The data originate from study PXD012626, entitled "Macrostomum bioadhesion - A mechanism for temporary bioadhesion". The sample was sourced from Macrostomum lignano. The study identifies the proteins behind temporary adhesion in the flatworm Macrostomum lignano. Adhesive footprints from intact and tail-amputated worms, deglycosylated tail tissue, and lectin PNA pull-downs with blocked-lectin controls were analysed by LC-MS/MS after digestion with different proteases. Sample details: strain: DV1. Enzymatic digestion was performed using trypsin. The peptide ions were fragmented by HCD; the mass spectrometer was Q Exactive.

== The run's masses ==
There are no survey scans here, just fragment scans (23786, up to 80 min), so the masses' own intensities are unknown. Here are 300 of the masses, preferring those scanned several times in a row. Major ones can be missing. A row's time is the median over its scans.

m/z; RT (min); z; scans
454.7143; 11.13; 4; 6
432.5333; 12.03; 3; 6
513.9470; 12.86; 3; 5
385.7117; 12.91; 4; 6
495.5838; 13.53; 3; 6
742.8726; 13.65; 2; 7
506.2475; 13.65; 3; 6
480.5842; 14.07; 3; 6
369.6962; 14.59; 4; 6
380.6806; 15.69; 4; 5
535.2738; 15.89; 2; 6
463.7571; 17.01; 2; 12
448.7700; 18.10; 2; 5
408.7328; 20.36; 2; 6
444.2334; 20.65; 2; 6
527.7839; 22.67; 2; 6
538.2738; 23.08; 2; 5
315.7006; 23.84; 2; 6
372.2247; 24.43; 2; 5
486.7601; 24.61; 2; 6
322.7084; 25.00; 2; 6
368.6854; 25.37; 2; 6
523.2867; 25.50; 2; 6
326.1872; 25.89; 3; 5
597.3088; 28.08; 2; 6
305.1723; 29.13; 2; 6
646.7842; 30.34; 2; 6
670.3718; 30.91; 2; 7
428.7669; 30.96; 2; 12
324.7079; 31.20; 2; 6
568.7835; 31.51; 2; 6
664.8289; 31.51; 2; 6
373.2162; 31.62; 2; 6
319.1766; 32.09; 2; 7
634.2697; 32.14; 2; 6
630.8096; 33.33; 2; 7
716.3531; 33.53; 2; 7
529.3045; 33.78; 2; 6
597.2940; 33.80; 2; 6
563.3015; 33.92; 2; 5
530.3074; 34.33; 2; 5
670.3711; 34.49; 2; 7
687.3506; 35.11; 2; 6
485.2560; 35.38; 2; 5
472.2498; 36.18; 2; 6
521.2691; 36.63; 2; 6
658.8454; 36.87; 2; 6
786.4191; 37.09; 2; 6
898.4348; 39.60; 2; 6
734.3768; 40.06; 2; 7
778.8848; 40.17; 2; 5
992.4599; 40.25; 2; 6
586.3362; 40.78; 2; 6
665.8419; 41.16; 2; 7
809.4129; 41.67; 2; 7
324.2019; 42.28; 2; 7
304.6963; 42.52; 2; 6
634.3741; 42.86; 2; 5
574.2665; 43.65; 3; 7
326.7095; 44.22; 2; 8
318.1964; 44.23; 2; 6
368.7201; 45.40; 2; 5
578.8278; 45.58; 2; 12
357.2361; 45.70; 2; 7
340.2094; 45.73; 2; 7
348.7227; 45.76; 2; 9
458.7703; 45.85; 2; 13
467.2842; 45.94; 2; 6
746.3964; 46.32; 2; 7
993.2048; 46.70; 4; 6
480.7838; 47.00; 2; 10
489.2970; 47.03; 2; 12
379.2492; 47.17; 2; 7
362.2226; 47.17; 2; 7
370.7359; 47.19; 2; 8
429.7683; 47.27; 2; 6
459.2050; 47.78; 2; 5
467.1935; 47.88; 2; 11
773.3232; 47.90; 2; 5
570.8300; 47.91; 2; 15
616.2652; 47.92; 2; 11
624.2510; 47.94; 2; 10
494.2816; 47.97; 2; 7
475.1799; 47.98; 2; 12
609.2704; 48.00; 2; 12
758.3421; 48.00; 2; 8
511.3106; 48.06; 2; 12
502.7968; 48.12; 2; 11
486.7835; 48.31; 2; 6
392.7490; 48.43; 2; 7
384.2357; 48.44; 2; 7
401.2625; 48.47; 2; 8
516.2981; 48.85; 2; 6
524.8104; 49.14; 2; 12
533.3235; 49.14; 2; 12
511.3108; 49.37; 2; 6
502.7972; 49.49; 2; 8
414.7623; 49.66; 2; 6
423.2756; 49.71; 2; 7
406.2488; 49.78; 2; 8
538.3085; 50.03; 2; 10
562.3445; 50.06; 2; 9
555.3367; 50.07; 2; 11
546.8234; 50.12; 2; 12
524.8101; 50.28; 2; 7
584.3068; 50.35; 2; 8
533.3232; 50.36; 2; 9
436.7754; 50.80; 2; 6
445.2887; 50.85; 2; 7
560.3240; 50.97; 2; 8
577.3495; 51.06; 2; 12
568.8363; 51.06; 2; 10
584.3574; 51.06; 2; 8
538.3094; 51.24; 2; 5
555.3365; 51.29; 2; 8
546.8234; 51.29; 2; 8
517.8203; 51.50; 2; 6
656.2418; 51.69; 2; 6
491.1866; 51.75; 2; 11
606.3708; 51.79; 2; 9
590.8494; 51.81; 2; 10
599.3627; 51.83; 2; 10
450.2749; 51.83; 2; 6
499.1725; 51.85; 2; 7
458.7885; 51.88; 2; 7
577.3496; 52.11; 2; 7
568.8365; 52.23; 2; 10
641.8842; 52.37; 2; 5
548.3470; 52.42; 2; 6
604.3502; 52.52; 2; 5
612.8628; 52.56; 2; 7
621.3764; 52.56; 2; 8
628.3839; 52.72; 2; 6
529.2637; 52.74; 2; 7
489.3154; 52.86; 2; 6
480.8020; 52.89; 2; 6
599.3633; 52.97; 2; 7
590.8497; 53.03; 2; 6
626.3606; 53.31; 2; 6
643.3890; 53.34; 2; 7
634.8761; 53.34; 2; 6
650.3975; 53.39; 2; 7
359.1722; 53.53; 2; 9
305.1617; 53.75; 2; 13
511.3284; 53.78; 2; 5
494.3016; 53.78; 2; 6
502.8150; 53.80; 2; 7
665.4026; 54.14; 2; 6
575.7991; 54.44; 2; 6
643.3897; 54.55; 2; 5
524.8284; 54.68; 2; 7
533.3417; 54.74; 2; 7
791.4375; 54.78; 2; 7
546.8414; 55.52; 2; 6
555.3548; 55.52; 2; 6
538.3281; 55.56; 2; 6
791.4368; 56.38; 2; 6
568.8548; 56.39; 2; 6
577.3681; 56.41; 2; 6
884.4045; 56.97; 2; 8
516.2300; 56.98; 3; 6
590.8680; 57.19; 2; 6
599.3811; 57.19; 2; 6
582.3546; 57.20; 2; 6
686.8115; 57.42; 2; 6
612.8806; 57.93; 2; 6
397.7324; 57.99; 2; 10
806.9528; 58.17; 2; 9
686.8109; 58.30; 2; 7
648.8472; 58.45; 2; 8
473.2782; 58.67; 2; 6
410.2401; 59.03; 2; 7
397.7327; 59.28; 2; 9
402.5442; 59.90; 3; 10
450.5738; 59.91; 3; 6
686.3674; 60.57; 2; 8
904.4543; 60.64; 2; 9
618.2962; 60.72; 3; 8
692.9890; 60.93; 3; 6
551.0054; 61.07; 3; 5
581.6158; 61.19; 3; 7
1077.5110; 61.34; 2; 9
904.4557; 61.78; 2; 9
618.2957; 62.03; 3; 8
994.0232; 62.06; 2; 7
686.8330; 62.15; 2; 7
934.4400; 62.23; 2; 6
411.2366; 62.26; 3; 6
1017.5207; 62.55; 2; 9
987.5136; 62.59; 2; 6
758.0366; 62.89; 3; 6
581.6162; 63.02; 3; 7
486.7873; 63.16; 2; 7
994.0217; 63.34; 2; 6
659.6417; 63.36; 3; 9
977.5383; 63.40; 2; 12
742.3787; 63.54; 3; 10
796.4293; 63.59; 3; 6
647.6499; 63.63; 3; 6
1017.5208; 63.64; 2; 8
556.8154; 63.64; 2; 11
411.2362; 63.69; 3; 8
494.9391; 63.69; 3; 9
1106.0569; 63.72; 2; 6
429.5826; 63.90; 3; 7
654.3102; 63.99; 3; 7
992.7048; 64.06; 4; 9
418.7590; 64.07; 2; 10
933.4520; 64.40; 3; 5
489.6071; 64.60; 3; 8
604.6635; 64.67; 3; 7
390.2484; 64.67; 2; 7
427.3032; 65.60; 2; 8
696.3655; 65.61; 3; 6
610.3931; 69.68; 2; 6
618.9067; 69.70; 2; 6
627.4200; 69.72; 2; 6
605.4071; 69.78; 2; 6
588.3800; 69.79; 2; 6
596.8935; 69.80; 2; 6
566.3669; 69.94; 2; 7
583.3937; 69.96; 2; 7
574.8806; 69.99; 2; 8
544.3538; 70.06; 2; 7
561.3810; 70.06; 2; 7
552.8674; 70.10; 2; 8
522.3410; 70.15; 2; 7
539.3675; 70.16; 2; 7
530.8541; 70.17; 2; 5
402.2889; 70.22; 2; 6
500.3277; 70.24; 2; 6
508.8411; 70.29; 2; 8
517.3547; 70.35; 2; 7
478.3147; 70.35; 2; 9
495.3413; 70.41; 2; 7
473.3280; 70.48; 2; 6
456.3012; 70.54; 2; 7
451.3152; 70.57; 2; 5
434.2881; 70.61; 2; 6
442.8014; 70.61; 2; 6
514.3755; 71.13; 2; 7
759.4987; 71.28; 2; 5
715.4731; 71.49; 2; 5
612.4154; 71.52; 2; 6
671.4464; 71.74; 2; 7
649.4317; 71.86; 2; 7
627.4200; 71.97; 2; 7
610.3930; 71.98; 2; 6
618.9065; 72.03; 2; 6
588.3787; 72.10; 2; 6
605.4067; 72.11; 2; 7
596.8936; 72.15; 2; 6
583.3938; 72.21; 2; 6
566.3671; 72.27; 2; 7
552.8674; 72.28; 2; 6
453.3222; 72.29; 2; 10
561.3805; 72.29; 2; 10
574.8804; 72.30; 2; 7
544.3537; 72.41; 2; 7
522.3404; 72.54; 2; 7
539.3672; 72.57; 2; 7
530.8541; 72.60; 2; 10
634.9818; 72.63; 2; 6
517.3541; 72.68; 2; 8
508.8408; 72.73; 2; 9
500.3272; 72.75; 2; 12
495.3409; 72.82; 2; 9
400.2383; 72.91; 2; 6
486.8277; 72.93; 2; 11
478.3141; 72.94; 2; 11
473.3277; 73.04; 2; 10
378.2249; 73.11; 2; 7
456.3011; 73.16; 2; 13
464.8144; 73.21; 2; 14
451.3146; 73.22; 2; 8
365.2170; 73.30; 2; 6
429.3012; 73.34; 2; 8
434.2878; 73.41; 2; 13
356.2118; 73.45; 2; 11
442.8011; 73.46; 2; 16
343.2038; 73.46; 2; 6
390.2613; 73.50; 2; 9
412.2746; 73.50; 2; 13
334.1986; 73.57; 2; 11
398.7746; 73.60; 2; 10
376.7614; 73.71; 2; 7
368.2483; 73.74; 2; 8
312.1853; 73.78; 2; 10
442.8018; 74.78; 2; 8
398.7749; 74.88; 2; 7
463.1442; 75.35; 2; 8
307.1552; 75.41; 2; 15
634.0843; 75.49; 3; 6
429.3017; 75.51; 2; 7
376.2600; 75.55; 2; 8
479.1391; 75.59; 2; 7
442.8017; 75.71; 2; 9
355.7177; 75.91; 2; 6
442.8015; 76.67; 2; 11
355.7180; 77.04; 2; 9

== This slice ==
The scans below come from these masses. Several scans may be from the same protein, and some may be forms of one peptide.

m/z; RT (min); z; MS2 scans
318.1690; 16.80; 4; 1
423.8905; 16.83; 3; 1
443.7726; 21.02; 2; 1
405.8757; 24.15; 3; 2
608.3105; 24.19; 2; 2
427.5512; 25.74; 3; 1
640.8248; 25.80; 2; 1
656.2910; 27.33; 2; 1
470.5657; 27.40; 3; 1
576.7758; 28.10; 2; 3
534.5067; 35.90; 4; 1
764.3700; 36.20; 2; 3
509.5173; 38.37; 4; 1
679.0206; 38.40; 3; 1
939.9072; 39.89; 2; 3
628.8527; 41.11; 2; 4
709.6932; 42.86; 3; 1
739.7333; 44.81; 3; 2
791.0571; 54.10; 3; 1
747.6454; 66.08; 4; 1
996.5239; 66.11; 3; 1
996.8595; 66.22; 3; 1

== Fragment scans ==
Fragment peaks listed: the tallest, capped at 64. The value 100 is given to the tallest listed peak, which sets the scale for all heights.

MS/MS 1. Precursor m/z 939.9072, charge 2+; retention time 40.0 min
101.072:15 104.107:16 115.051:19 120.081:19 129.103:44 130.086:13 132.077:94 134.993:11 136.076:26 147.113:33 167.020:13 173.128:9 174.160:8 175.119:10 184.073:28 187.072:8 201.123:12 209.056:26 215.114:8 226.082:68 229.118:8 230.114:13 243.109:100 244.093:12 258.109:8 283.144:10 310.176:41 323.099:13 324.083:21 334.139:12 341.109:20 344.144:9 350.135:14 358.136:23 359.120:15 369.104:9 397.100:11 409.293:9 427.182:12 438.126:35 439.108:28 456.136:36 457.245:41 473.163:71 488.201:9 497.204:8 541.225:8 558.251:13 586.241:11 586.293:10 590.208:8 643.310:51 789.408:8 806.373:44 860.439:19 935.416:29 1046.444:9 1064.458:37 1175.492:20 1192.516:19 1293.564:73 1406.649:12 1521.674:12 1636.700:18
Labelled peaks: 147.113 y1; 310.176 y2; 457.245 y3; 586.293 y4; 643.310 y5; 806.373 y6; 935.416 y7; 1064.458 y8; 1192.516 y9; 1293.564 y10; 1406.649 y11; 1521.674 y12; 1636.700 y13; 243.109 b2; 358.136 b3; 473.163 b4; 129.103 y1-H2O; 130.086 y1-NH3; 1046.444 y8-H2O; 1175.492 y9-NH3; 226.082 b2-NH3; 341.109 b3-NH3; 456.136 b4-NH3; 215.114 a2; 187.072 int(GE); 201.123 int(DI-CO); 229.118 int(DI); 230.114 int(TQ); 244.093 int(QD); 258.109 int(QE); 334.139 int(GEF); 344.144 int(DDI); 350.135 int(EYG); 359.120 int(QDD); 488.201 int(TQEE); 497.204 int(YGEF); 101.072 imm(Q); 120.081 imm(F); 136.076 imm(Y)
Candidates:
  NQDDITQEEYGEFYK (99%)

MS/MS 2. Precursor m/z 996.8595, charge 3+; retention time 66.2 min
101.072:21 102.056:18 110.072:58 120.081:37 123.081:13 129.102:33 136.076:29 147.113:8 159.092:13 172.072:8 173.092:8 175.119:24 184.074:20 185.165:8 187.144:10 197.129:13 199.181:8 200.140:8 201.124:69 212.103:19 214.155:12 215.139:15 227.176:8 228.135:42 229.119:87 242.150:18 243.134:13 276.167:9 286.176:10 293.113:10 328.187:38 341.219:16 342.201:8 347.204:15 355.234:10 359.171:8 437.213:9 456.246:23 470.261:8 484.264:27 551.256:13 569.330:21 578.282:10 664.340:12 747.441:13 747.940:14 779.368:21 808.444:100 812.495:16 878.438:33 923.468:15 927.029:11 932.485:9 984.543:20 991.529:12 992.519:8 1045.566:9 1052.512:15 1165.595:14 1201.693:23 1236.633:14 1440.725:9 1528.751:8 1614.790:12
Labelled peaks: 175.119 y1; 276.167 y2; 347.204 y3; 484.264 y4; 808.444 y7; 923.468 y8; 1052.512 y9; 1165.595 y10; 1236.633 y11; 1440.725 y13; 1614.790 y15; 229.119 b2; 328.187 b3; 456.246 b4; 569.330 b5; 201.124 a2; 173.092 int(TA); 199.181 int(LL-CO); 200.140 int(VQ-CO); 214.155 int(QL-CO); 215.139 int(LE-CO); 227.176 int(LL); 228.135 int(VQ); 242.150 int(QL); 243.134 int(LE); 286.176 int(TAL); 293.113 int(YE); 341.219 int(LVQ); 355.234 int(QLL); 101.072 imm(Q); 102.056 imm(E); 110.072 imm(H); 120.081 imm(F); 136.076 imm(Y)
Candidates:
  DLVQLLYETALLSSGFALEDPQVHATR isolated at M+2 (99%)

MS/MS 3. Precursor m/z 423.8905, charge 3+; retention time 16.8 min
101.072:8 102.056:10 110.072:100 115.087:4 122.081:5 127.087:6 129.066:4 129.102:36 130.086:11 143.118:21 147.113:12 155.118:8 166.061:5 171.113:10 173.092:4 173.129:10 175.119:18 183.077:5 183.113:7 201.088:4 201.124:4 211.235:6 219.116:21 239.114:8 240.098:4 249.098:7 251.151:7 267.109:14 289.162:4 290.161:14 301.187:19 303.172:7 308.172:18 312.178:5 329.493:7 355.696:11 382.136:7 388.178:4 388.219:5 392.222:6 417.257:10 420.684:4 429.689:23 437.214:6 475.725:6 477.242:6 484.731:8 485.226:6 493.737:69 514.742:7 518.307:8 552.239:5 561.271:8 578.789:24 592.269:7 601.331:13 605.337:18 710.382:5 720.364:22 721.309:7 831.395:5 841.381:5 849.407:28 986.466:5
Labelled peaks: 147.113 y1; 417.257 y3; 518.307 y4; 605.337 y5; 303.172 y5 2+; 720.364 y6; 849.407 y7; 986.466 y8; 493.737 y8 2+; 329.493 y8 3+; 578.789 y10 2+; 171.113 b2; 129.102 y1-H2O; 130.086 y1-NH3; 831.395 y7-H2O; 484.731 y8-H2O 2+; 485.226 y8-NH3 2+; 143.118 a2; 239.114 int(HE-CO); 249.098 int(HE-H2O); 251.151 int(IH); 267.109 int(HE); 308.172 int(GIH); 382.136 int(HED); 437.214 int(GIHE); 102.056 imm(E); 110.072 imm(H)
Candidates:
  LGIHEDSTNRK (99%)

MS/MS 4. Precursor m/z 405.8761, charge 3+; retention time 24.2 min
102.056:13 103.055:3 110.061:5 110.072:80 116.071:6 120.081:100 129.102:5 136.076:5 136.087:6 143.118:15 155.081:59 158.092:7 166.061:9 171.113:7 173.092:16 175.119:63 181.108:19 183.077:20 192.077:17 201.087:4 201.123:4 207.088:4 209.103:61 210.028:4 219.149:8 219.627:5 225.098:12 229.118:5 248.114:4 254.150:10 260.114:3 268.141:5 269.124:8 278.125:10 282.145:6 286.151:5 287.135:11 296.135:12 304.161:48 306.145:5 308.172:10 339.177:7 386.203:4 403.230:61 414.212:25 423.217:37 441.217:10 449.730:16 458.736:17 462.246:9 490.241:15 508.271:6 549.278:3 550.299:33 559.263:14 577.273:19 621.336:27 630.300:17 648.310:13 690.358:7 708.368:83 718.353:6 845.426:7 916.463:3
Labelled peaks: 175.119 y1; 304.161 y2; 403.230 y3; 550.299 y4; 621.336 y5; 708.368 y6; 845.426 y7; 423.217 y7 2+; 916.463 y8; 458.736 y8 2+; 508.271 y9 2+; 201.087 b2; 158.092 y1-NH3; 286.151 y2-H2O; 287.135 y2-NH3; 386.203 y3-NH3; 690.358 y6-H2O; 414.212 y7-H2O 2+; 449.730 y8-H2O 2+; 183.077 b2-H2O; 282.145 b3-H2O; 490.241 b5-H2O; 577.273 b6-H2O; 648.310 b7-H2O; 102.056 a1; 173.092 a2; 143.118 int(AV-CO); 171.113 int(AV); 181.108 int(AH-CO); 201.123 int(VE-CO); 207.088 int(HS-H2O); 209.103 int(AH); 225.098 int(HS); 229.118 int(VE); 278.125 int(AHS-H2O); 296.135 int(AHS); 306.145 int(SAF); 308.172 int(VAH); 110.072 imm(H); 120.081 imm(F)
Candidates:
  EAVAHSAFVER (99%)

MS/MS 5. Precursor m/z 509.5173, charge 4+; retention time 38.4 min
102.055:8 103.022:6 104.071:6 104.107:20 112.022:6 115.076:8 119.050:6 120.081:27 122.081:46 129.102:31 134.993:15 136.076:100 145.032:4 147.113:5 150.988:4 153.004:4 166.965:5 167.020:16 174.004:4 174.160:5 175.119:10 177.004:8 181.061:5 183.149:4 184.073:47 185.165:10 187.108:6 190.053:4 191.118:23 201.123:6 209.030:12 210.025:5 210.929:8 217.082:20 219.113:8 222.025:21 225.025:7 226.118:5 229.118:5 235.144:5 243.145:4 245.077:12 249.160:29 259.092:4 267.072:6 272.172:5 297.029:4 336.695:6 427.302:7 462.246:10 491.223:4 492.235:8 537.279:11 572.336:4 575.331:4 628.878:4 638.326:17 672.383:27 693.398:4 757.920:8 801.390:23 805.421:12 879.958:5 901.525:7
Labelled peaks: 175.119 y1; 462.246 y3; 575.331 y4; 672.383 y5; 336.695 y5 2+; 901.525 y7; 572.336 y9 2+; 628.878 y10 2+; 693.398 y11 2+; 757.920 y12 2+; 879.958 y14 2+; 249.160 a2; 102.055 imm(E); 136.076 imm(Y)
Candidates:
  YIDEEELNKTKPIWTR (99%)

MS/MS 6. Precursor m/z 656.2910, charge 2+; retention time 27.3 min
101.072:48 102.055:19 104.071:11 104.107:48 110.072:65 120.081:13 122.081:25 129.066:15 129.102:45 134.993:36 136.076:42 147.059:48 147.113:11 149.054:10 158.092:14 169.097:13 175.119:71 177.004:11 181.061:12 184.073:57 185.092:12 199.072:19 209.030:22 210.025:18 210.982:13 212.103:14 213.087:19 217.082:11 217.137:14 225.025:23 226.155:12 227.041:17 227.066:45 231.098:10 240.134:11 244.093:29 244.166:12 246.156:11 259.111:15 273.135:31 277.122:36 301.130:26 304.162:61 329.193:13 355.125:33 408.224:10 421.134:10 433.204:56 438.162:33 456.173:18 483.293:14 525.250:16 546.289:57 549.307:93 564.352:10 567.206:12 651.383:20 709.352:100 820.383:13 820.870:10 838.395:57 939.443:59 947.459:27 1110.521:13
Labelled peaks: 175.119 y1; 304.162 y2; 433.204 y3; 546.289 y4; 709.352 y5; 838.395 y6; 939.443 y7; 158.092 y1-NH3; 820.383 y6-H2O; 525.250 y8-H2O 2+; 227.066 b2-H2O; 355.125 b3-H2O; 456.173 b4-H2O; 102.055 a1; 217.082 a2; 101.072 imm(Q); 136.076 imm(Y)
Candidates:
  EDQTEYIEER (50%)
  EDQTEYLEER (50%)

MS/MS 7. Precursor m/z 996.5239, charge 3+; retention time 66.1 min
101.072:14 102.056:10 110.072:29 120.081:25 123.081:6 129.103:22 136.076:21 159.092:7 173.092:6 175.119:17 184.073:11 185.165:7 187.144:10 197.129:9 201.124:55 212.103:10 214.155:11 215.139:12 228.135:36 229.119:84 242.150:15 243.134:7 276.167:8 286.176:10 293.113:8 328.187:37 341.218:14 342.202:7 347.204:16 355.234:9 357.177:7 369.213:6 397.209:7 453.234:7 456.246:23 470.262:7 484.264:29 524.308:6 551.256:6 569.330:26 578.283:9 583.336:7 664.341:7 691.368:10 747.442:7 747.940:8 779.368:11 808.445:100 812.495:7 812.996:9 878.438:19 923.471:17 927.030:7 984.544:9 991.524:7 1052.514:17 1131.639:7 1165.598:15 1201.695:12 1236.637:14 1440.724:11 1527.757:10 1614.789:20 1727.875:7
Labelled peaks: 175.119 y1; 276.167 y2; 347.204 y3; 484.264 y4; 583.336 y5; 808.445 y7; 923.471 y8; 1052.514 y9; 1165.598 y10; 1236.637 y11; 1440.724 y13; 1527.757 y14; 1614.789 y15; 1727.875 y16; 229.119 b2; 328.187 b3; 456.246 b4; 569.330 b5; 453.234 y8-H2O 2+; 201.124 a2; 173.092 int(TA); 214.155 int(QL-CO); 215.139 int(LE-CO); 228.135 int(VQ); 242.150 int(QL); 243.134 int(LE); 286.176 int(TAL); 293.113 int(YE); 341.218 int(LVQ); 355.234 int(QLL); 101.072 imm(Q); 102.056 imm(E); 110.072 imm(H); 120.081 imm(F); 136.076 imm(Y)
Candidates:
  DLVQLLYETALLSSGFALEDPQVHATR isolated at M+1 (99%)

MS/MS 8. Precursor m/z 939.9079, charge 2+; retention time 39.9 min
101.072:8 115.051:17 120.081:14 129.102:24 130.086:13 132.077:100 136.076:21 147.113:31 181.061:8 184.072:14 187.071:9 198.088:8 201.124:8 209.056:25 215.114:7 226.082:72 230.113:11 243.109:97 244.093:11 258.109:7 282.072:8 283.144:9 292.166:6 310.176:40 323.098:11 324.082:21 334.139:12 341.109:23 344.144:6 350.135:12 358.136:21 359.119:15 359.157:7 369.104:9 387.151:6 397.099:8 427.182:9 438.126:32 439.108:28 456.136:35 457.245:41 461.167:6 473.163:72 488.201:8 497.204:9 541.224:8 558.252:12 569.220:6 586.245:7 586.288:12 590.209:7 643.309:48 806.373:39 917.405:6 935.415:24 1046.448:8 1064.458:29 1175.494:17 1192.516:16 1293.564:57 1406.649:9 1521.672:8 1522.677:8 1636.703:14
Same precursor as scan 1 and at about the same time. Shared peaks include that scan's y6, y7, y8, y9, y10, y11, y12 and y13.
Labelled peaks: 147.113 y1; 310.176 y2; 457.245 y3; 586.288 y4; 643.309 y5; 806.373 y6; 935.415 y7; 1064.458 y8; 1192.516 y9; 1293.564 y10; 1406.649 y11; 1521.672 y12; 1636.703 y13; 243.109 b2; 358.136 b3; 473.163 b4; 586.245 b5; 129.102 y1-H2O; 130.086 y1-NH3; 292.166 y2-H2O; 917.405 y7-H2O; 1046.448 y8-H2O; 1175.494 y9-NH3; 226.082 b2-NH3; 341.109 b3-NH3; 456.136 b4-NH3; 569.220 b5-NH3; 215.114 a2; 558.252 a5; 187.071 int(GE); 230.113 int(TQ); 244.093 int(QD); 258.109 int(QE); 334.139 int(GEF); 344.144 int(DDI); 350.135 int(EYG); 359.119 int(QDD); 359.157 int(TQE); 387.151 int(QEE); 488.201 int(TQEE); 497.204 int(YGEF); 101.072 imm(Q); 120.081 imm(F); 136.076 imm(Y); 1522.677 y12 M+1
Candidates:
  NQDDITQEEYGEFYK (99%)

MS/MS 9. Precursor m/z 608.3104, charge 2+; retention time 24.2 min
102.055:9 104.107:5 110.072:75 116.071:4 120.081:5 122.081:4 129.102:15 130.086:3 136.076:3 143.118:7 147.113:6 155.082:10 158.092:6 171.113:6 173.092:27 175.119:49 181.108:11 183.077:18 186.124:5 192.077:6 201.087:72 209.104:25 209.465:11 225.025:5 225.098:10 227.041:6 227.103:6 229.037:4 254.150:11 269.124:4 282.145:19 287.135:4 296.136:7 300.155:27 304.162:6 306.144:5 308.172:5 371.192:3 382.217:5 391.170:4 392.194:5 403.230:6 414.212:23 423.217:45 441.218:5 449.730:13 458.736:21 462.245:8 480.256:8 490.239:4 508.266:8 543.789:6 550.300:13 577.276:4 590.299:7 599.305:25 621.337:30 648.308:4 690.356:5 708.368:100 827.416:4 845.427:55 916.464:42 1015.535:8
Same neutral mass as scan 4, at another charge and at about the same time. Recurring here: scan 4's y4, y5, y6, y7, y7 2+, y8, y8 2+ and y9 2+.
Labelled peaks: 175.119 y1; 304.162 y2; 403.230 y3; 550.300 y4; 621.337 y5; 708.368 y6; 845.427 y7; 423.217 y7 2+; 916.464 y8; 458.736 y8 2+; 1015.535 y9; 508.266 y9 2+; 543.789 y10 2+; 201.087 b2; 300.155 b3; 371.192 b4; 158.092 y1-NH3; 287.135 y2-NH3; 690.356 y6-H2O; 827.416 y7-H2O; 414.212 y7-H2O 2+; 449.730 y8-H2O 2+; 183.077 b2-H2O; 282.145 b3-H2O; 490.239 b5-H2O; 577.276 b6-H2O; 648.308 b7-H2O; 102.055 a1; 173.092 a2; 599.305 precursor-H2O 2+; 143.118 int(AV-CO); 171.113 int(AV); 181.108 int(AH-CO); 209.104 int(AH); 225.098 int(HS); 296.136 int(AHS); 306.144 int(SAF); 308.172 int(VAH); 110.072 imm(H); 120.081 imm(F)
Candidates:
  EAVAHSAFVER (99%)

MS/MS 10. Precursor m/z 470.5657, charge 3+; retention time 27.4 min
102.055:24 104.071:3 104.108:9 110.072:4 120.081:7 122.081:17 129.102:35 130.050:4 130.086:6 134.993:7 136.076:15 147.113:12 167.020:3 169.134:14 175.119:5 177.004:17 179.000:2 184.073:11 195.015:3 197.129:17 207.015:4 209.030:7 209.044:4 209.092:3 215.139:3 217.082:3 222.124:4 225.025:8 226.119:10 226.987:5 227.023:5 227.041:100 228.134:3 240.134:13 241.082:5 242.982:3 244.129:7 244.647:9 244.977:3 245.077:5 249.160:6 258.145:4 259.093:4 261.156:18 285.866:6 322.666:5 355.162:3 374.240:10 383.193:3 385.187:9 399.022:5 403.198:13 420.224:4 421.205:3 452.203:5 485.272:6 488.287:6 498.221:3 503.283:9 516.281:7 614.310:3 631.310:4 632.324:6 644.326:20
Labelled peaks: 147.113 y1; 261.156 y2; 374.240 y3; 503.283 y4; 632.324 y5; 258.145 b2; 421.205 b3; 129.102 y1-H2O; 130.086 y1-NH3; 244.129 y2-NH3; 485.272 y4-H2O; 614.310 y5-H2O; 240.134 b2-H2O; 403.198 b3-H2O; 516.281 b4-H2O; 631.310 b5-H2O; 102.055 a1; 136.076 imm(Y)
Candidates:
  EKYIDEEELNK (99%)

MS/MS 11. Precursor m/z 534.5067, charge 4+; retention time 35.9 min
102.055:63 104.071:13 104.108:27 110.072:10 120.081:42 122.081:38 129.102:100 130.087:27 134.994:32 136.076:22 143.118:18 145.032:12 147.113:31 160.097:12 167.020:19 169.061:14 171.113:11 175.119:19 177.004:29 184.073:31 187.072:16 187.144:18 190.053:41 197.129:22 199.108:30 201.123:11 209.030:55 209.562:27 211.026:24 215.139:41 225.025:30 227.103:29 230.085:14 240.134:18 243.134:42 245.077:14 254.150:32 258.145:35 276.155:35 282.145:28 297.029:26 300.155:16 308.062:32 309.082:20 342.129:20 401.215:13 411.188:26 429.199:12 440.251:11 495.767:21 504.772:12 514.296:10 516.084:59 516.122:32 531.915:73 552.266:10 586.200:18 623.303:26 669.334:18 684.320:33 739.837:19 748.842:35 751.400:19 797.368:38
Labelled peaks: 147.113 y1; 276.155 y2; 552.266 y4; 623.303 y5; 751.400 y6; 440.251 y7 2+; 504.772 y8 2+; 684.320 y11 2+; 748.842 y12 2+; 797.368 y13 2+; 531.915 y13 3+; 187.072 b2; 300.155 b3; 429.199 b4; 129.102 y1-H2O; 130.087 y1-NH3; 258.145 y2-H2O; 495.767 y8-H2O 2+; 739.837 y12-H2O 2+; 169.061 b2-H2O; 282.145 b3-H2O; 411.188 b4-H2O; 102.055 a1; 342.129 int(PED); 586.200 int(PEDED); 120.081 imm(F)
Candidates:
  EGLELPEDEDEKKAFEEK (99%)

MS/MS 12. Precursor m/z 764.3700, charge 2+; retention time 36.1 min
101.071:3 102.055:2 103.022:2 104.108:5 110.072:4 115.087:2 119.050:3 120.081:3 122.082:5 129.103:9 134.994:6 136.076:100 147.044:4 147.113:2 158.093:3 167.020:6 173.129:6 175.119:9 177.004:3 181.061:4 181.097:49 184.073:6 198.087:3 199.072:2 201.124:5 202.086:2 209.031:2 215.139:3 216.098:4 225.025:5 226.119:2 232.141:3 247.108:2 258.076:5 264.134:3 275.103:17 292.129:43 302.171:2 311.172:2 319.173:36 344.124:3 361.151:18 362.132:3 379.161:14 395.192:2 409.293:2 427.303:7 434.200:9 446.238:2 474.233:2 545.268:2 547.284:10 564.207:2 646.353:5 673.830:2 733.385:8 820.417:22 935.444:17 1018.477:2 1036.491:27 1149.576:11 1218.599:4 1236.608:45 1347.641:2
Labelled peaks: 175.119 y1; 232.141 y2; 319.173 y3; 434.200 y4; 547.284 y5; 646.353 y6; 733.385 y7; 820.417 y8; 935.444 y9; 1036.491 y10; 1149.576 y11; 1236.608 y12; 292.129 b2; 379.161 b3; 158.093 y1-NH3; 1018.477 y10-H2O; 1218.599 y12-H2O; 1347.641 y13-NH3; 673.830 y13-H2O 2+; 275.103 b2-NH3; 361.151 b3-H2O; 362.132 b3-NH3; 474.233 b4-H2O; 264.134 a2; 173.129 int(SL-CO); 198.087 int(QS-H2O); 201.124 int(SL); 215.139 int(LT); 216.098 int(QS); 302.171 int(SLT); 101.071 imm(Q); 136.076 imm(Y)
Candidates:
  YQSLTDSSVLDSGR (99%)

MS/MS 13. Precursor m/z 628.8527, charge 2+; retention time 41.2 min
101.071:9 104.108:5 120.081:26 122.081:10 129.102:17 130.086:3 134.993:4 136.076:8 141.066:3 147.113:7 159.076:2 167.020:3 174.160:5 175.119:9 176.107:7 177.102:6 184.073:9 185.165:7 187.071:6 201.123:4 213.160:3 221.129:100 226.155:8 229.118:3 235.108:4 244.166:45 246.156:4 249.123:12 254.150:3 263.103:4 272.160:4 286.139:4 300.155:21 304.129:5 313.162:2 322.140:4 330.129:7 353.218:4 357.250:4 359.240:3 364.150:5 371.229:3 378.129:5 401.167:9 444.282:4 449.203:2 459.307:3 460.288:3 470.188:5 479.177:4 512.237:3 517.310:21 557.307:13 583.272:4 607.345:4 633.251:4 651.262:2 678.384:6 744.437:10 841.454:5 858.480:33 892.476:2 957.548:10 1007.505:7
Labelled peaks: 175.119 y1; 246.156 y2; 359.240 y3; 460.288 y4; 517.310 y5; 744.437 y7; 858.480 y8; 957.548 y9; 187.071 b2; 300.155 b3; 841.454 y8-NH3; 159.076 a2; 272.160 a3
Candidates:
  ADLVNNLGTIAR (99%)
Probable second peptide in the scan: TFDDVAYSIPK (2+, m/z 628.32): 147.113 y1; 244.166 y2; 249.123 b2; 357.250 y3; 364.150 b3; 444.282 y4; 479.177 b4; 607.345 y5; 678.384 y6; 892.476 y8; 1007.505 y9

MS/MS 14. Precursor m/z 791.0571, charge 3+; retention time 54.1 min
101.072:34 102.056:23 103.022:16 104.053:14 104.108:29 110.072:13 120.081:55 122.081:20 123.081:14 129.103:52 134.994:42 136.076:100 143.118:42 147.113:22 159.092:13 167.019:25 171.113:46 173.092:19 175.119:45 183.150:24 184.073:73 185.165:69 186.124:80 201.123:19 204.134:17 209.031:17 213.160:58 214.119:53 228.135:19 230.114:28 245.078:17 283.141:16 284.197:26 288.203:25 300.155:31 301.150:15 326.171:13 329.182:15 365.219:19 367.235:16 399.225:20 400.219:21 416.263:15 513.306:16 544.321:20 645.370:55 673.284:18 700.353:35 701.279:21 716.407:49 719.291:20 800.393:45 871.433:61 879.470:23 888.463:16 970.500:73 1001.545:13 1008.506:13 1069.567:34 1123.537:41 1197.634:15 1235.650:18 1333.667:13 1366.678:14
Labelled peaks: 175.119 y1; 288.203 y2; 416.263 y3; 544.321 y4; 645.370 y5; 716.407 y6; 879.470 y7; 1008.506 y8; 1123.537 y9; 1333.667 y11; 171.113 b2; 300.155 b3; 399.225 b4; 143.118 a2; 283.141 int(ATQ-H2O); 301.150 int(ATQ); 326.171 int(DPI); 101.072 imm(Q); 102.056 imm(E); 104.053 imm(M); 136.076 imm(Y)
Candidates:
  GLEVLYM(+15.99)TDPIDEYATQQLR (99%)
Probable second peptide in the scan: LVATQVVAGTNYFAK (2+, m/z 791.44): 147.113 y1; 213.160 b2; 284.197 b3; 365.219 y3; 513.306 b5; 800.393 y7; 871.433 y8; 970.500 y9; 1069.567 y10; 1197.634 y11

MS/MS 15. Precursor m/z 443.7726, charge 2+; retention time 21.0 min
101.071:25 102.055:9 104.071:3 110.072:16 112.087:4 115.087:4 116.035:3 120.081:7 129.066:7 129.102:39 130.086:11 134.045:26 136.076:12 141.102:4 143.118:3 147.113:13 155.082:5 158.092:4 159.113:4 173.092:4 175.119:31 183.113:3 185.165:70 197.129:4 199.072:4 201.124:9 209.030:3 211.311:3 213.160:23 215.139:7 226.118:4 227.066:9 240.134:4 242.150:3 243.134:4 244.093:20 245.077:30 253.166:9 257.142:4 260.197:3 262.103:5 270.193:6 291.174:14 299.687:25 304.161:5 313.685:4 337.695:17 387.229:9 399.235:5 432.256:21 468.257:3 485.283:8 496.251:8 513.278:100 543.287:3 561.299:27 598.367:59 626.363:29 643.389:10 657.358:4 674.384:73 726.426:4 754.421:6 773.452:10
Labelled peaks: 175.119 y1; 304.161 y2; 432.256 y3; 561.299 y4; 674.384 y5; 337.695 y5 2+; 773.452 y6; 387.229 y6 2+; 213.160 b2; 158.092 y1-NH3; 543.287 y4-H2O; 657.358 y5-NH3; 185.165 a2; 102.055 imm(E); 112.087 imm(R-NH3)
Candidates:
  LVLEKER (95%)
Probable second peptide in the scan: LRENIQD (2+, m/z 444.23): 134.045 y1; 262.103 y2; 270.193 b2; 399.235 b3; 513.278 b4; 626.363 b5; 754.421 b6

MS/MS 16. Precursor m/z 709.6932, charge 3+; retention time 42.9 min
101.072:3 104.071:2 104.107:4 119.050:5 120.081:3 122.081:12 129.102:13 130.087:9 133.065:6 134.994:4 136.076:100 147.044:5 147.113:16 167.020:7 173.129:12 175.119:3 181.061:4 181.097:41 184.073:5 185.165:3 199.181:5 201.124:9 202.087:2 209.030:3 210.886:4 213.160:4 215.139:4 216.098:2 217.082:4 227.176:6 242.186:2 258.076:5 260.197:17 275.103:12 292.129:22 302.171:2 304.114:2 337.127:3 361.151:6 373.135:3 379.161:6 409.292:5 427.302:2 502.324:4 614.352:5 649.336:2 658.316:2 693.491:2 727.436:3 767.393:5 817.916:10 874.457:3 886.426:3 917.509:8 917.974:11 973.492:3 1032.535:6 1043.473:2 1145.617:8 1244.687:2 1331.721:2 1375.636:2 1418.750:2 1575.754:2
Labelled peaks: 147.113 y1; 260.197 y2; 502.324 y4; 917.509 y8; 1032.535 y9; 1145.617 y10; 1244.687 y11; 1331.721 y12; 1418.750 y13; 767.393 y14 2+; 817.916 y15 2+; 874.457 y16 2+; 917.974 y17 2+; 292.129 b2; 379.161 b3; 129.102 y1-H2O; 130.087 y1-NH3; 242.186 y2-H2O; 973.492 y18-NH3 2+; 275.103 b2-NH3; 361.151 b3-H2O; 173.129 int(SL-CO); 185.165 int(VL-CO); 201.124 int(SL); 213.160 int(VL); 215.139 int(LT); 216.098 int(QS); 217.082 int(TD); 302.171 int(SLT); 304.114 int(TDS); 101.072 imm(Q); 136.076 imm(Y)
Candidates:
  YQSLTDSSVLDSGRDLEIK isolated at M+1 (99%)

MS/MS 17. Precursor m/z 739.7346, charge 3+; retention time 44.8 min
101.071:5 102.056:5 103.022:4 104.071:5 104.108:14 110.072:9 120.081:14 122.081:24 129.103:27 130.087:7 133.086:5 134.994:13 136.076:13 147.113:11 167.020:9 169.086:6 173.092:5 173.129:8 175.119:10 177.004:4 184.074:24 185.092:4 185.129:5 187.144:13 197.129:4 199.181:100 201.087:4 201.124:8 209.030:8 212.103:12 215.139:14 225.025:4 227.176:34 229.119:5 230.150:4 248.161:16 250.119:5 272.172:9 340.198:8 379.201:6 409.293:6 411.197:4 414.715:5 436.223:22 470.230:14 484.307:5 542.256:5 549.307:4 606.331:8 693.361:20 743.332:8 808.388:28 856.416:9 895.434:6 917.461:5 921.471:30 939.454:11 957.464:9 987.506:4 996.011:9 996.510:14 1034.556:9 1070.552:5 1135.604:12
Labelled peaks: 147.113 y1; 248.161 y2; 379.201 y3; 436.223 y4; 549.307 y5; 606.331 y6; 693.361 y7; 808.388 y8; 921.471 y9; 1034.556 y10; 1135.604 y11; 996.011 y19 2+; 227.176 b2; 129.103 y1-H2O; 130.087 y1-NH3; 230.150 y2-H2O; 987.506 y19-NH3 2+; 199.181 a2; 173.129 int(SL-CO); 187.144 int(LT-CO); 197.129 int(LT-H2O); 201.124 int(SL); 212.103 int(PN); 215.139 int(LT); 229.119 int(ID); 340.198 int(PNK); 542.256 int(PNKSD); 996.510 y19 2+ M+1
Candidates:
  IIPNKSDNSLTIIDSGIGMTK (99%)

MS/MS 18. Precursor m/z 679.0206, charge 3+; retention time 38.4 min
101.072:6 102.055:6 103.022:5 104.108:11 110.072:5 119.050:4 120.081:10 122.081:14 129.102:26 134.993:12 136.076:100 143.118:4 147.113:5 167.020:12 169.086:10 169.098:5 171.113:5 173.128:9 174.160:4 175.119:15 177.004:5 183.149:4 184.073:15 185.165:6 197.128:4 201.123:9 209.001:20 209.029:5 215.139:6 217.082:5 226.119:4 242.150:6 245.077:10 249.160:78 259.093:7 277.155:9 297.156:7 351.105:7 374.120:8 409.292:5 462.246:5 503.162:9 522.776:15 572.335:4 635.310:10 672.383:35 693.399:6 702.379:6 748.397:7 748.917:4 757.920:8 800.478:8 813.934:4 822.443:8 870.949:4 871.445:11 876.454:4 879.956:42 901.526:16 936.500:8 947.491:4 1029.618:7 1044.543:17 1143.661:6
Same neutral mass as scan 5, at another charge and at about the same time. The peaks in common include scan 5's y1, y3, y5, y7, y9 2+, y11 2+, y12 2+ and y14 2+.
Labelled peaks: 175.119 y1; 462.246 y3; 672.383 y5; 800.478 y6; 901.526 y7; 1029.618 y8; 1143.661 y9; 572.335 y9 2+; 693.399 y11 2+; 757.920 y12 2+; 822.443 y13 2+; 879.956 y14 2+; 936.500 y15 2+; 277.155 b2; 748.917 y12-H2O 2+; 813.934 y13-NH3 2+; 870.949 y14-H2O 2+; 871.445 b14-H2O 2+; 249.160 a2; 217.082 int(DE-CO); 245.077 int(DE); 259.093 int(EE); 374.120 int(DEE); 503.162 int(DEEE); 102.055 imm(E); 136.076 imm(Y)
Candidates:
  YIDEEELNKTKPIWTR (99%)

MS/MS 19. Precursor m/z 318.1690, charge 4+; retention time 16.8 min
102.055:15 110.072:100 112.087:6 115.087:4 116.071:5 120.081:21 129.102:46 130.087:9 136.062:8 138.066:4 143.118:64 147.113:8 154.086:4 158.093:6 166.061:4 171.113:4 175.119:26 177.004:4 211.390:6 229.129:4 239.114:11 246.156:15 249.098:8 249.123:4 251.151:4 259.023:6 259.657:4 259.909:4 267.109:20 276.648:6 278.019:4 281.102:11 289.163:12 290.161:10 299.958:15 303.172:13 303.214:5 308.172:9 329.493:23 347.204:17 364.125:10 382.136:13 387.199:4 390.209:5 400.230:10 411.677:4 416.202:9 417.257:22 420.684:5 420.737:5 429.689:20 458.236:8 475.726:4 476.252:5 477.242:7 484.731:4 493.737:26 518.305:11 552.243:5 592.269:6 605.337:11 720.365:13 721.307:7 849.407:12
The same neutral mass as scan 3, in a different charge state and at about the same time. Recurring here: that scan's y3, y4, y5, y5 2+, y6, y7, y8 2+ and y8 3+.
Labelled peaks: 147.113 y1; 303.214 y2; 417.257 y3; 518.305 y4; 259.657 y4 2+; 605.337 y5; 303.172 y5 2+; 720.365 y6; 849.407 y7; 493.737 y8 2+; 329.493 y8 3+; 171.113 b2; 129.102 y1-H2O; 130.087 y1-NH3; 400.230 y3-NH3; 416.202 y7-H2O 2+; 484.731 y8-H2O 2+; 143.118 a2; 239.114 int(HE-CO); 249.098 int(HE-H2O); 251.151 int(IH); 267.109 int(HE); 308.172 int(GIH); 364.125 int(HED-H2O); 382.136 int(HED); 102.055 imm(E); 110.072 imm(H); 112.087 imm(R-NH3)
Candidates:
  LGIHEDSTNRK (99%)

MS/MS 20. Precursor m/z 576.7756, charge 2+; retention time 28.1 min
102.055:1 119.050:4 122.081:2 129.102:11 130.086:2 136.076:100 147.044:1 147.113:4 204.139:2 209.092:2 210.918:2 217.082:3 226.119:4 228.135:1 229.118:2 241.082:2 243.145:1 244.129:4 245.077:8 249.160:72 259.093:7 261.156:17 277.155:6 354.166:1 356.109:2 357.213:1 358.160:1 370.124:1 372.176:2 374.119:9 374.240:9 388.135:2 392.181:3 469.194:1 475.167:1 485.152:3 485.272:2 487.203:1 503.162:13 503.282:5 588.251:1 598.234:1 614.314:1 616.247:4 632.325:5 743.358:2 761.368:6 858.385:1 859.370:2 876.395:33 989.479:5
Against scan 10, the neutral mass is about 257.14 Da lighter. Recurring here: that scan's y1, y2, y3, y4 and y5.
Labelled peaks: 147.113 y1; 261.156 y2; 374.240 y3; 503.282 y4; 632.325 y5; 761.368 y6; 876.395 y7; 989.479 y8; 277.155 b2; 392.181 b3; 129.102 y1-H2O; 130.086 y1-NH3; 243.145 y2-H2O; 244.129 y2-NH3; 357.213 y3-NH3; 485.272 y4-H2O; 614.314 y5-H2O; 743.358 y6-H2O; 858.385 y7-H2O; 859.370 y7-NH3; 249.160 a2; 217.082 int(DE-CO); 228.135 int(LN); 229.118 int(ID); 241.082 int(EE-H2O); 245.077 int(DE); 259.093 int(EE); 354.166 int(EEL-H2O); 356.109 int(DEE-H2O); 358.160 int(IDE); 370.124 int(EEE-H2O); 372.176 int(EEL); 374.119 int(DEE); 388.135 int(EEE); 487.203 int(IDEE); 503.162 int(DEEE); 102.055 imm(E); 136.076 imm(Y)
Candidates:
  YIDEEELNK (99%)

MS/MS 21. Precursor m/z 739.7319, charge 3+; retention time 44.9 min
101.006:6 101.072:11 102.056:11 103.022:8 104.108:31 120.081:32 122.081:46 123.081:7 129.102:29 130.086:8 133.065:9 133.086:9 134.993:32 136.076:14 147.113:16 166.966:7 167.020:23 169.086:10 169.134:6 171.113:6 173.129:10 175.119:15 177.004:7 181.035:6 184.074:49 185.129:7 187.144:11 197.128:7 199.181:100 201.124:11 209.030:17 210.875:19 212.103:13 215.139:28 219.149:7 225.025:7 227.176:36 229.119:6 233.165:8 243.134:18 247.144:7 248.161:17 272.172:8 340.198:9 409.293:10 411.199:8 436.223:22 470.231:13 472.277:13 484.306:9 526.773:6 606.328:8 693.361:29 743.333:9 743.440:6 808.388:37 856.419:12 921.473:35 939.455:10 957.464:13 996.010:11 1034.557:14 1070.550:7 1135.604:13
The same precursor as scan 17 and at about the same time. The peaks in common include that scan's y4, y6, y7, y8, y9, y10, y11 and y19 2+.
Labelled peaks: 147.113 y1; 248.161 y2; 436.223 y4; 606.328 y6; 693.361 y7; 808.388 y8; 921.473 y9; 1034.557 y10; 1135.604 y11; 996.010 y19 2+; 227.176 b2; 129.102 y1-H2O; 130.086 y1-NH3; 199.181 a2; 340.198 int(PNK)
Candidates:
  IIPNKSDNSLTIIDSGIGMTK (99%)

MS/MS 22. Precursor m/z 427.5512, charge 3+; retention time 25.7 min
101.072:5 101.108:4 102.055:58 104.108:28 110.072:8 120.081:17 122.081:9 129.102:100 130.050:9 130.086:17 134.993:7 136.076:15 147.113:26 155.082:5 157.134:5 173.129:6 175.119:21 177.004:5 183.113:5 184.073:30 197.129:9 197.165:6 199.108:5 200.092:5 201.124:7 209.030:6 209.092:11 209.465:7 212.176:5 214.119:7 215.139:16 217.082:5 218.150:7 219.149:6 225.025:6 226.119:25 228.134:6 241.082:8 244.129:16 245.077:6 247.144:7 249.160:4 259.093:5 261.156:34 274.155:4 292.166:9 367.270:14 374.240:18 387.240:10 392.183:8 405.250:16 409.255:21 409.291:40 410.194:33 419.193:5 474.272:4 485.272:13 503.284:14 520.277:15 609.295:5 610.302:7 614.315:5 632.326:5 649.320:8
Against scan 20, the neutral mass is about 128.10 Da heavier. Shared peaks include that scan's y1, y2, y3, y4 and y5. Shifted by that mass: scan 20's b2 to 405.250 (b3 here), b3 to 520.277 (b4 here).
Labelled peaks: 147.113 y1; 261.156 y2; 374.240 y3; 503.284 y4; 632.326 y5; 292.166 b2; 405.250 b3; 520.277 b4; 649.320 b5; 129.102 y1-H2O; 130.086 y1-NH3; 244.129 y2-NH3; 485.272 y4-H2O; 614.315 y5-H2O; 274.155 b2-H2O; 387.240 b3-H2O; 101.108 a1; 392.183 int(YID); 102.055 imm(E); 136.076 imm(Y)
Candidates:
  KYIDEEELNK (99%)

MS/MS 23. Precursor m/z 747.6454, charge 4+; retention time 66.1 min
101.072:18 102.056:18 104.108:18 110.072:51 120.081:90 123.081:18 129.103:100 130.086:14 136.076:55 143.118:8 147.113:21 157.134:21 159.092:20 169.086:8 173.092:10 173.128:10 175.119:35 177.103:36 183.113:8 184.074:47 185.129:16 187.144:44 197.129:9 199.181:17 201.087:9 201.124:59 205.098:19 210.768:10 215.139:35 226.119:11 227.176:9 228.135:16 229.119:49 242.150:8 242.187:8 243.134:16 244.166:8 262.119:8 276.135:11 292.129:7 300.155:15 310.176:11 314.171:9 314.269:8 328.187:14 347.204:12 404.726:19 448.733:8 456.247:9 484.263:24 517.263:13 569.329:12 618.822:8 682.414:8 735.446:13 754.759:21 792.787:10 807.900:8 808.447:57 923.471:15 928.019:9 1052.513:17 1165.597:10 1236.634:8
Labelled peaks: 175.119 y1; 347.204 y3; 484.263 y4; 808.447 y7; 404.726 y7 2+; 923.471 y8; 1052.513 y9; 1165.597 y10; 1236.634 y11; 618.822 y11 2+; 807.900 y15 2+; 229.119 b2; 328.187 b3; 456.247 b4; 569.329 b5; 682.414 b6; 310.176 b3-H2O; 201.124 a2; 157.134 int(AL-CO); 173.092 int(TA); 177.103 int(GF-CO); 185.129 int(AL); 199.181 int(LL-CO); 205.098 int(GF); 215.139 int(LE-CO); 226.119 int(PQ); 227.176 int(LL); 228.135 int(VQ); 242.150 int(QL); 243.134 int(LE); 276.135 int(GFA); 292.129 int(SGF); 314.171 int(ALE); 101.072 imm(Q); 102.056 imm(E); 110.072 imm(H); 120.081 imm(F); 136.076 imm(Y)
Candidates:
  DLVQLLYETALLSSGFALEDPQVHATR isolated at M+1 (99%)

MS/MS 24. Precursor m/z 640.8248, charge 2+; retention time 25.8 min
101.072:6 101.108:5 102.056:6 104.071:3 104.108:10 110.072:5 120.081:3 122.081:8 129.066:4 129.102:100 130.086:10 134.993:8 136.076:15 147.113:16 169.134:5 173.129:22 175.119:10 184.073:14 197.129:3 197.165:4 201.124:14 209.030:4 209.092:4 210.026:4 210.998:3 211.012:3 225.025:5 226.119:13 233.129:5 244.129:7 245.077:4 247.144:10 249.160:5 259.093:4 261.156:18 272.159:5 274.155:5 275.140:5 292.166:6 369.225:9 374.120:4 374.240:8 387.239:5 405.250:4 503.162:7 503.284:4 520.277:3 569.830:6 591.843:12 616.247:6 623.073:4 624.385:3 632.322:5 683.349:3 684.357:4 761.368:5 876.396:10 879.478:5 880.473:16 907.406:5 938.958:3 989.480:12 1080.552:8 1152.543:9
Same neutral mass as scan 22, in a different charge state and at about the same time. Recurring here: that scan's b2, b3, b4, y1, y2, y3, y4 and y5.
Labelled peaks: 147.113 y1; 261.156 y2; 374.240 y3; 503.284 y4; 632.322 y5; 761.368 y6; 876.396 y7; 989.480 y8; 1152.543 y9; 292.166 b2; 405.250 b3; 520.277 b4; 907.406 b7; 129.102 y1-H2O; 130.086 y1-NH3; 244.129 y2-NH3; 274.155 b2-H2O; 275.140 b2-NH3; 387.239 b3-H2O; 101.108 a1; 374.120 int(DEE); 503.162 int(DEEE); 102.056 imm(E); 136.076 imm(Y)
Candidates:
  KYIDEEELNK (99%)

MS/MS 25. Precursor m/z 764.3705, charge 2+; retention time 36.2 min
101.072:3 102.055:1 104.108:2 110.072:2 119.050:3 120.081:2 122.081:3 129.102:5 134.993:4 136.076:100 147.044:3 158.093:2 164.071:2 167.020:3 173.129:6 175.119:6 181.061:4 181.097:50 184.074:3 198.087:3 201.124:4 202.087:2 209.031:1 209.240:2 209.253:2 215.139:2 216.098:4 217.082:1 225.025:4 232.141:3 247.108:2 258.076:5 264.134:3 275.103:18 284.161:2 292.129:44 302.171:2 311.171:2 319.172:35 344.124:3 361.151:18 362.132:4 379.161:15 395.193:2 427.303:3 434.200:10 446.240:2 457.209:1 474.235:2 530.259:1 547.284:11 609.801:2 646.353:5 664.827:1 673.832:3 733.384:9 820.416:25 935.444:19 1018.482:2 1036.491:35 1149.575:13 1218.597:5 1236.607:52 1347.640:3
Same precursor as scan 12 and at about the same time. Recurring here: scan 12's y5, y6, y7, y8, y9, y10, y11 and y12.
Labelled peaks: 175.119 y1; 232.141 y2; 319.172 y3; 434.200 y4; 547.284 y5; 646.353 y6; 733.384 y7; 820.416 y8; 935.444 y9; 1036.491 y10; 1149.575 y11; 1236.607 y12; 292.129 b2; 379.161 b3; 158.093 y1-NH3; 530.259 y5-NH3; 1018.482 y10-H2O; 1218.597 y12-H2O; 609.801 y12-H2O 2+; 1347.640 y13-NH3; 673.832 y13-H2O 2+; 275.103 b2-NH3; 361.151 b3-H2O; 362.132 b3-NH3; 474.235 b4-H2O; 264.134 a2; 173.129 int(SL-CO); 198.087 int(QS-H2O); 201.124 int(SL); 215.139 int(LT); 216.098 int(QS); 217.082 int(TD); 284.161 int(SLT-H2O); 302.171 int(SLT); 101.072 imm(Q); 136.076 imm(Y)
Candidates:
  YQSLTDSSVLDSGR (99%)

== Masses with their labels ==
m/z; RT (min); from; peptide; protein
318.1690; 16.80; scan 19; LGIHEDSTNRK; hsp90
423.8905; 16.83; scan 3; LGIHEDSTNRK; hsp90
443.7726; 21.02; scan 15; LVLEKER; hsp90
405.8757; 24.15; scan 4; EAVAHSAFVER; hsp90
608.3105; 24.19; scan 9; EAVAHSAFVER; hsp90
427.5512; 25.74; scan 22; KYIDEEELNK; hsp90
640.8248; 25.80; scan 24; KYIDEEELNK; hsp90
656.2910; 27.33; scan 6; EDQTEYIEER (I or L uncertain); hsp90
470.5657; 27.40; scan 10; EKYIDEEELNK; hsp90
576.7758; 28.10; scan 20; YIDEEELNK; hsp90
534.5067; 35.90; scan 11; EGLELPEDEDEKKAFEEK; hsp90
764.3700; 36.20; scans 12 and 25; YQSLTDSSVLDSGR; hsp90
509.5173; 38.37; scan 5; YIDEEELNKTKPIWTR; hsp90
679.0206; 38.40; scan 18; YIDEEELNKTKPIWTR; hsp90
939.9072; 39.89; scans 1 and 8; NQDDITQEEYGEFYK; hsp90
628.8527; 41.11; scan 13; ADLVNNLGTIAR; hsp90
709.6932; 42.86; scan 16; YQSLTDSSVLDSGRDLEIK isolated at M+1; hsp90
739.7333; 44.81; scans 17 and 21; IIPNKSDNSLTIIDSGIGMTK; hsp90
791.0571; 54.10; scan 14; GLEVLYM(+15.99)TDPIDEYATQQLR; hsp90
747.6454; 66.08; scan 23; DLVQLLYETALLSSGFALEDPQVHATR isolated at M+1; hsp90
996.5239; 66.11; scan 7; DLVQLLYETALLSSGFALEDPQVHATR isolated at M+1; hsp90
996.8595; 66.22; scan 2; DLVQLLYETALLSSGFALEDPQVHATR isolated at M+2; hsp90

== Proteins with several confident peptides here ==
- Scans 1, 2, 3, 4, 5, 6, 7, 8, 9, 10, 11, 12, 13, 14, 15, 16, 17, 18, 19, 20, 21, 22, 23, 24 and 25: 16 peptides of Heat shock protein 90 (hsp90, A0A0M4HFL9). These scans cover residues 50-101, 181-190, 209-215, 268-300, 433-443, 486-496, 501-520, 533-550 and 647-673 of its 720 residues.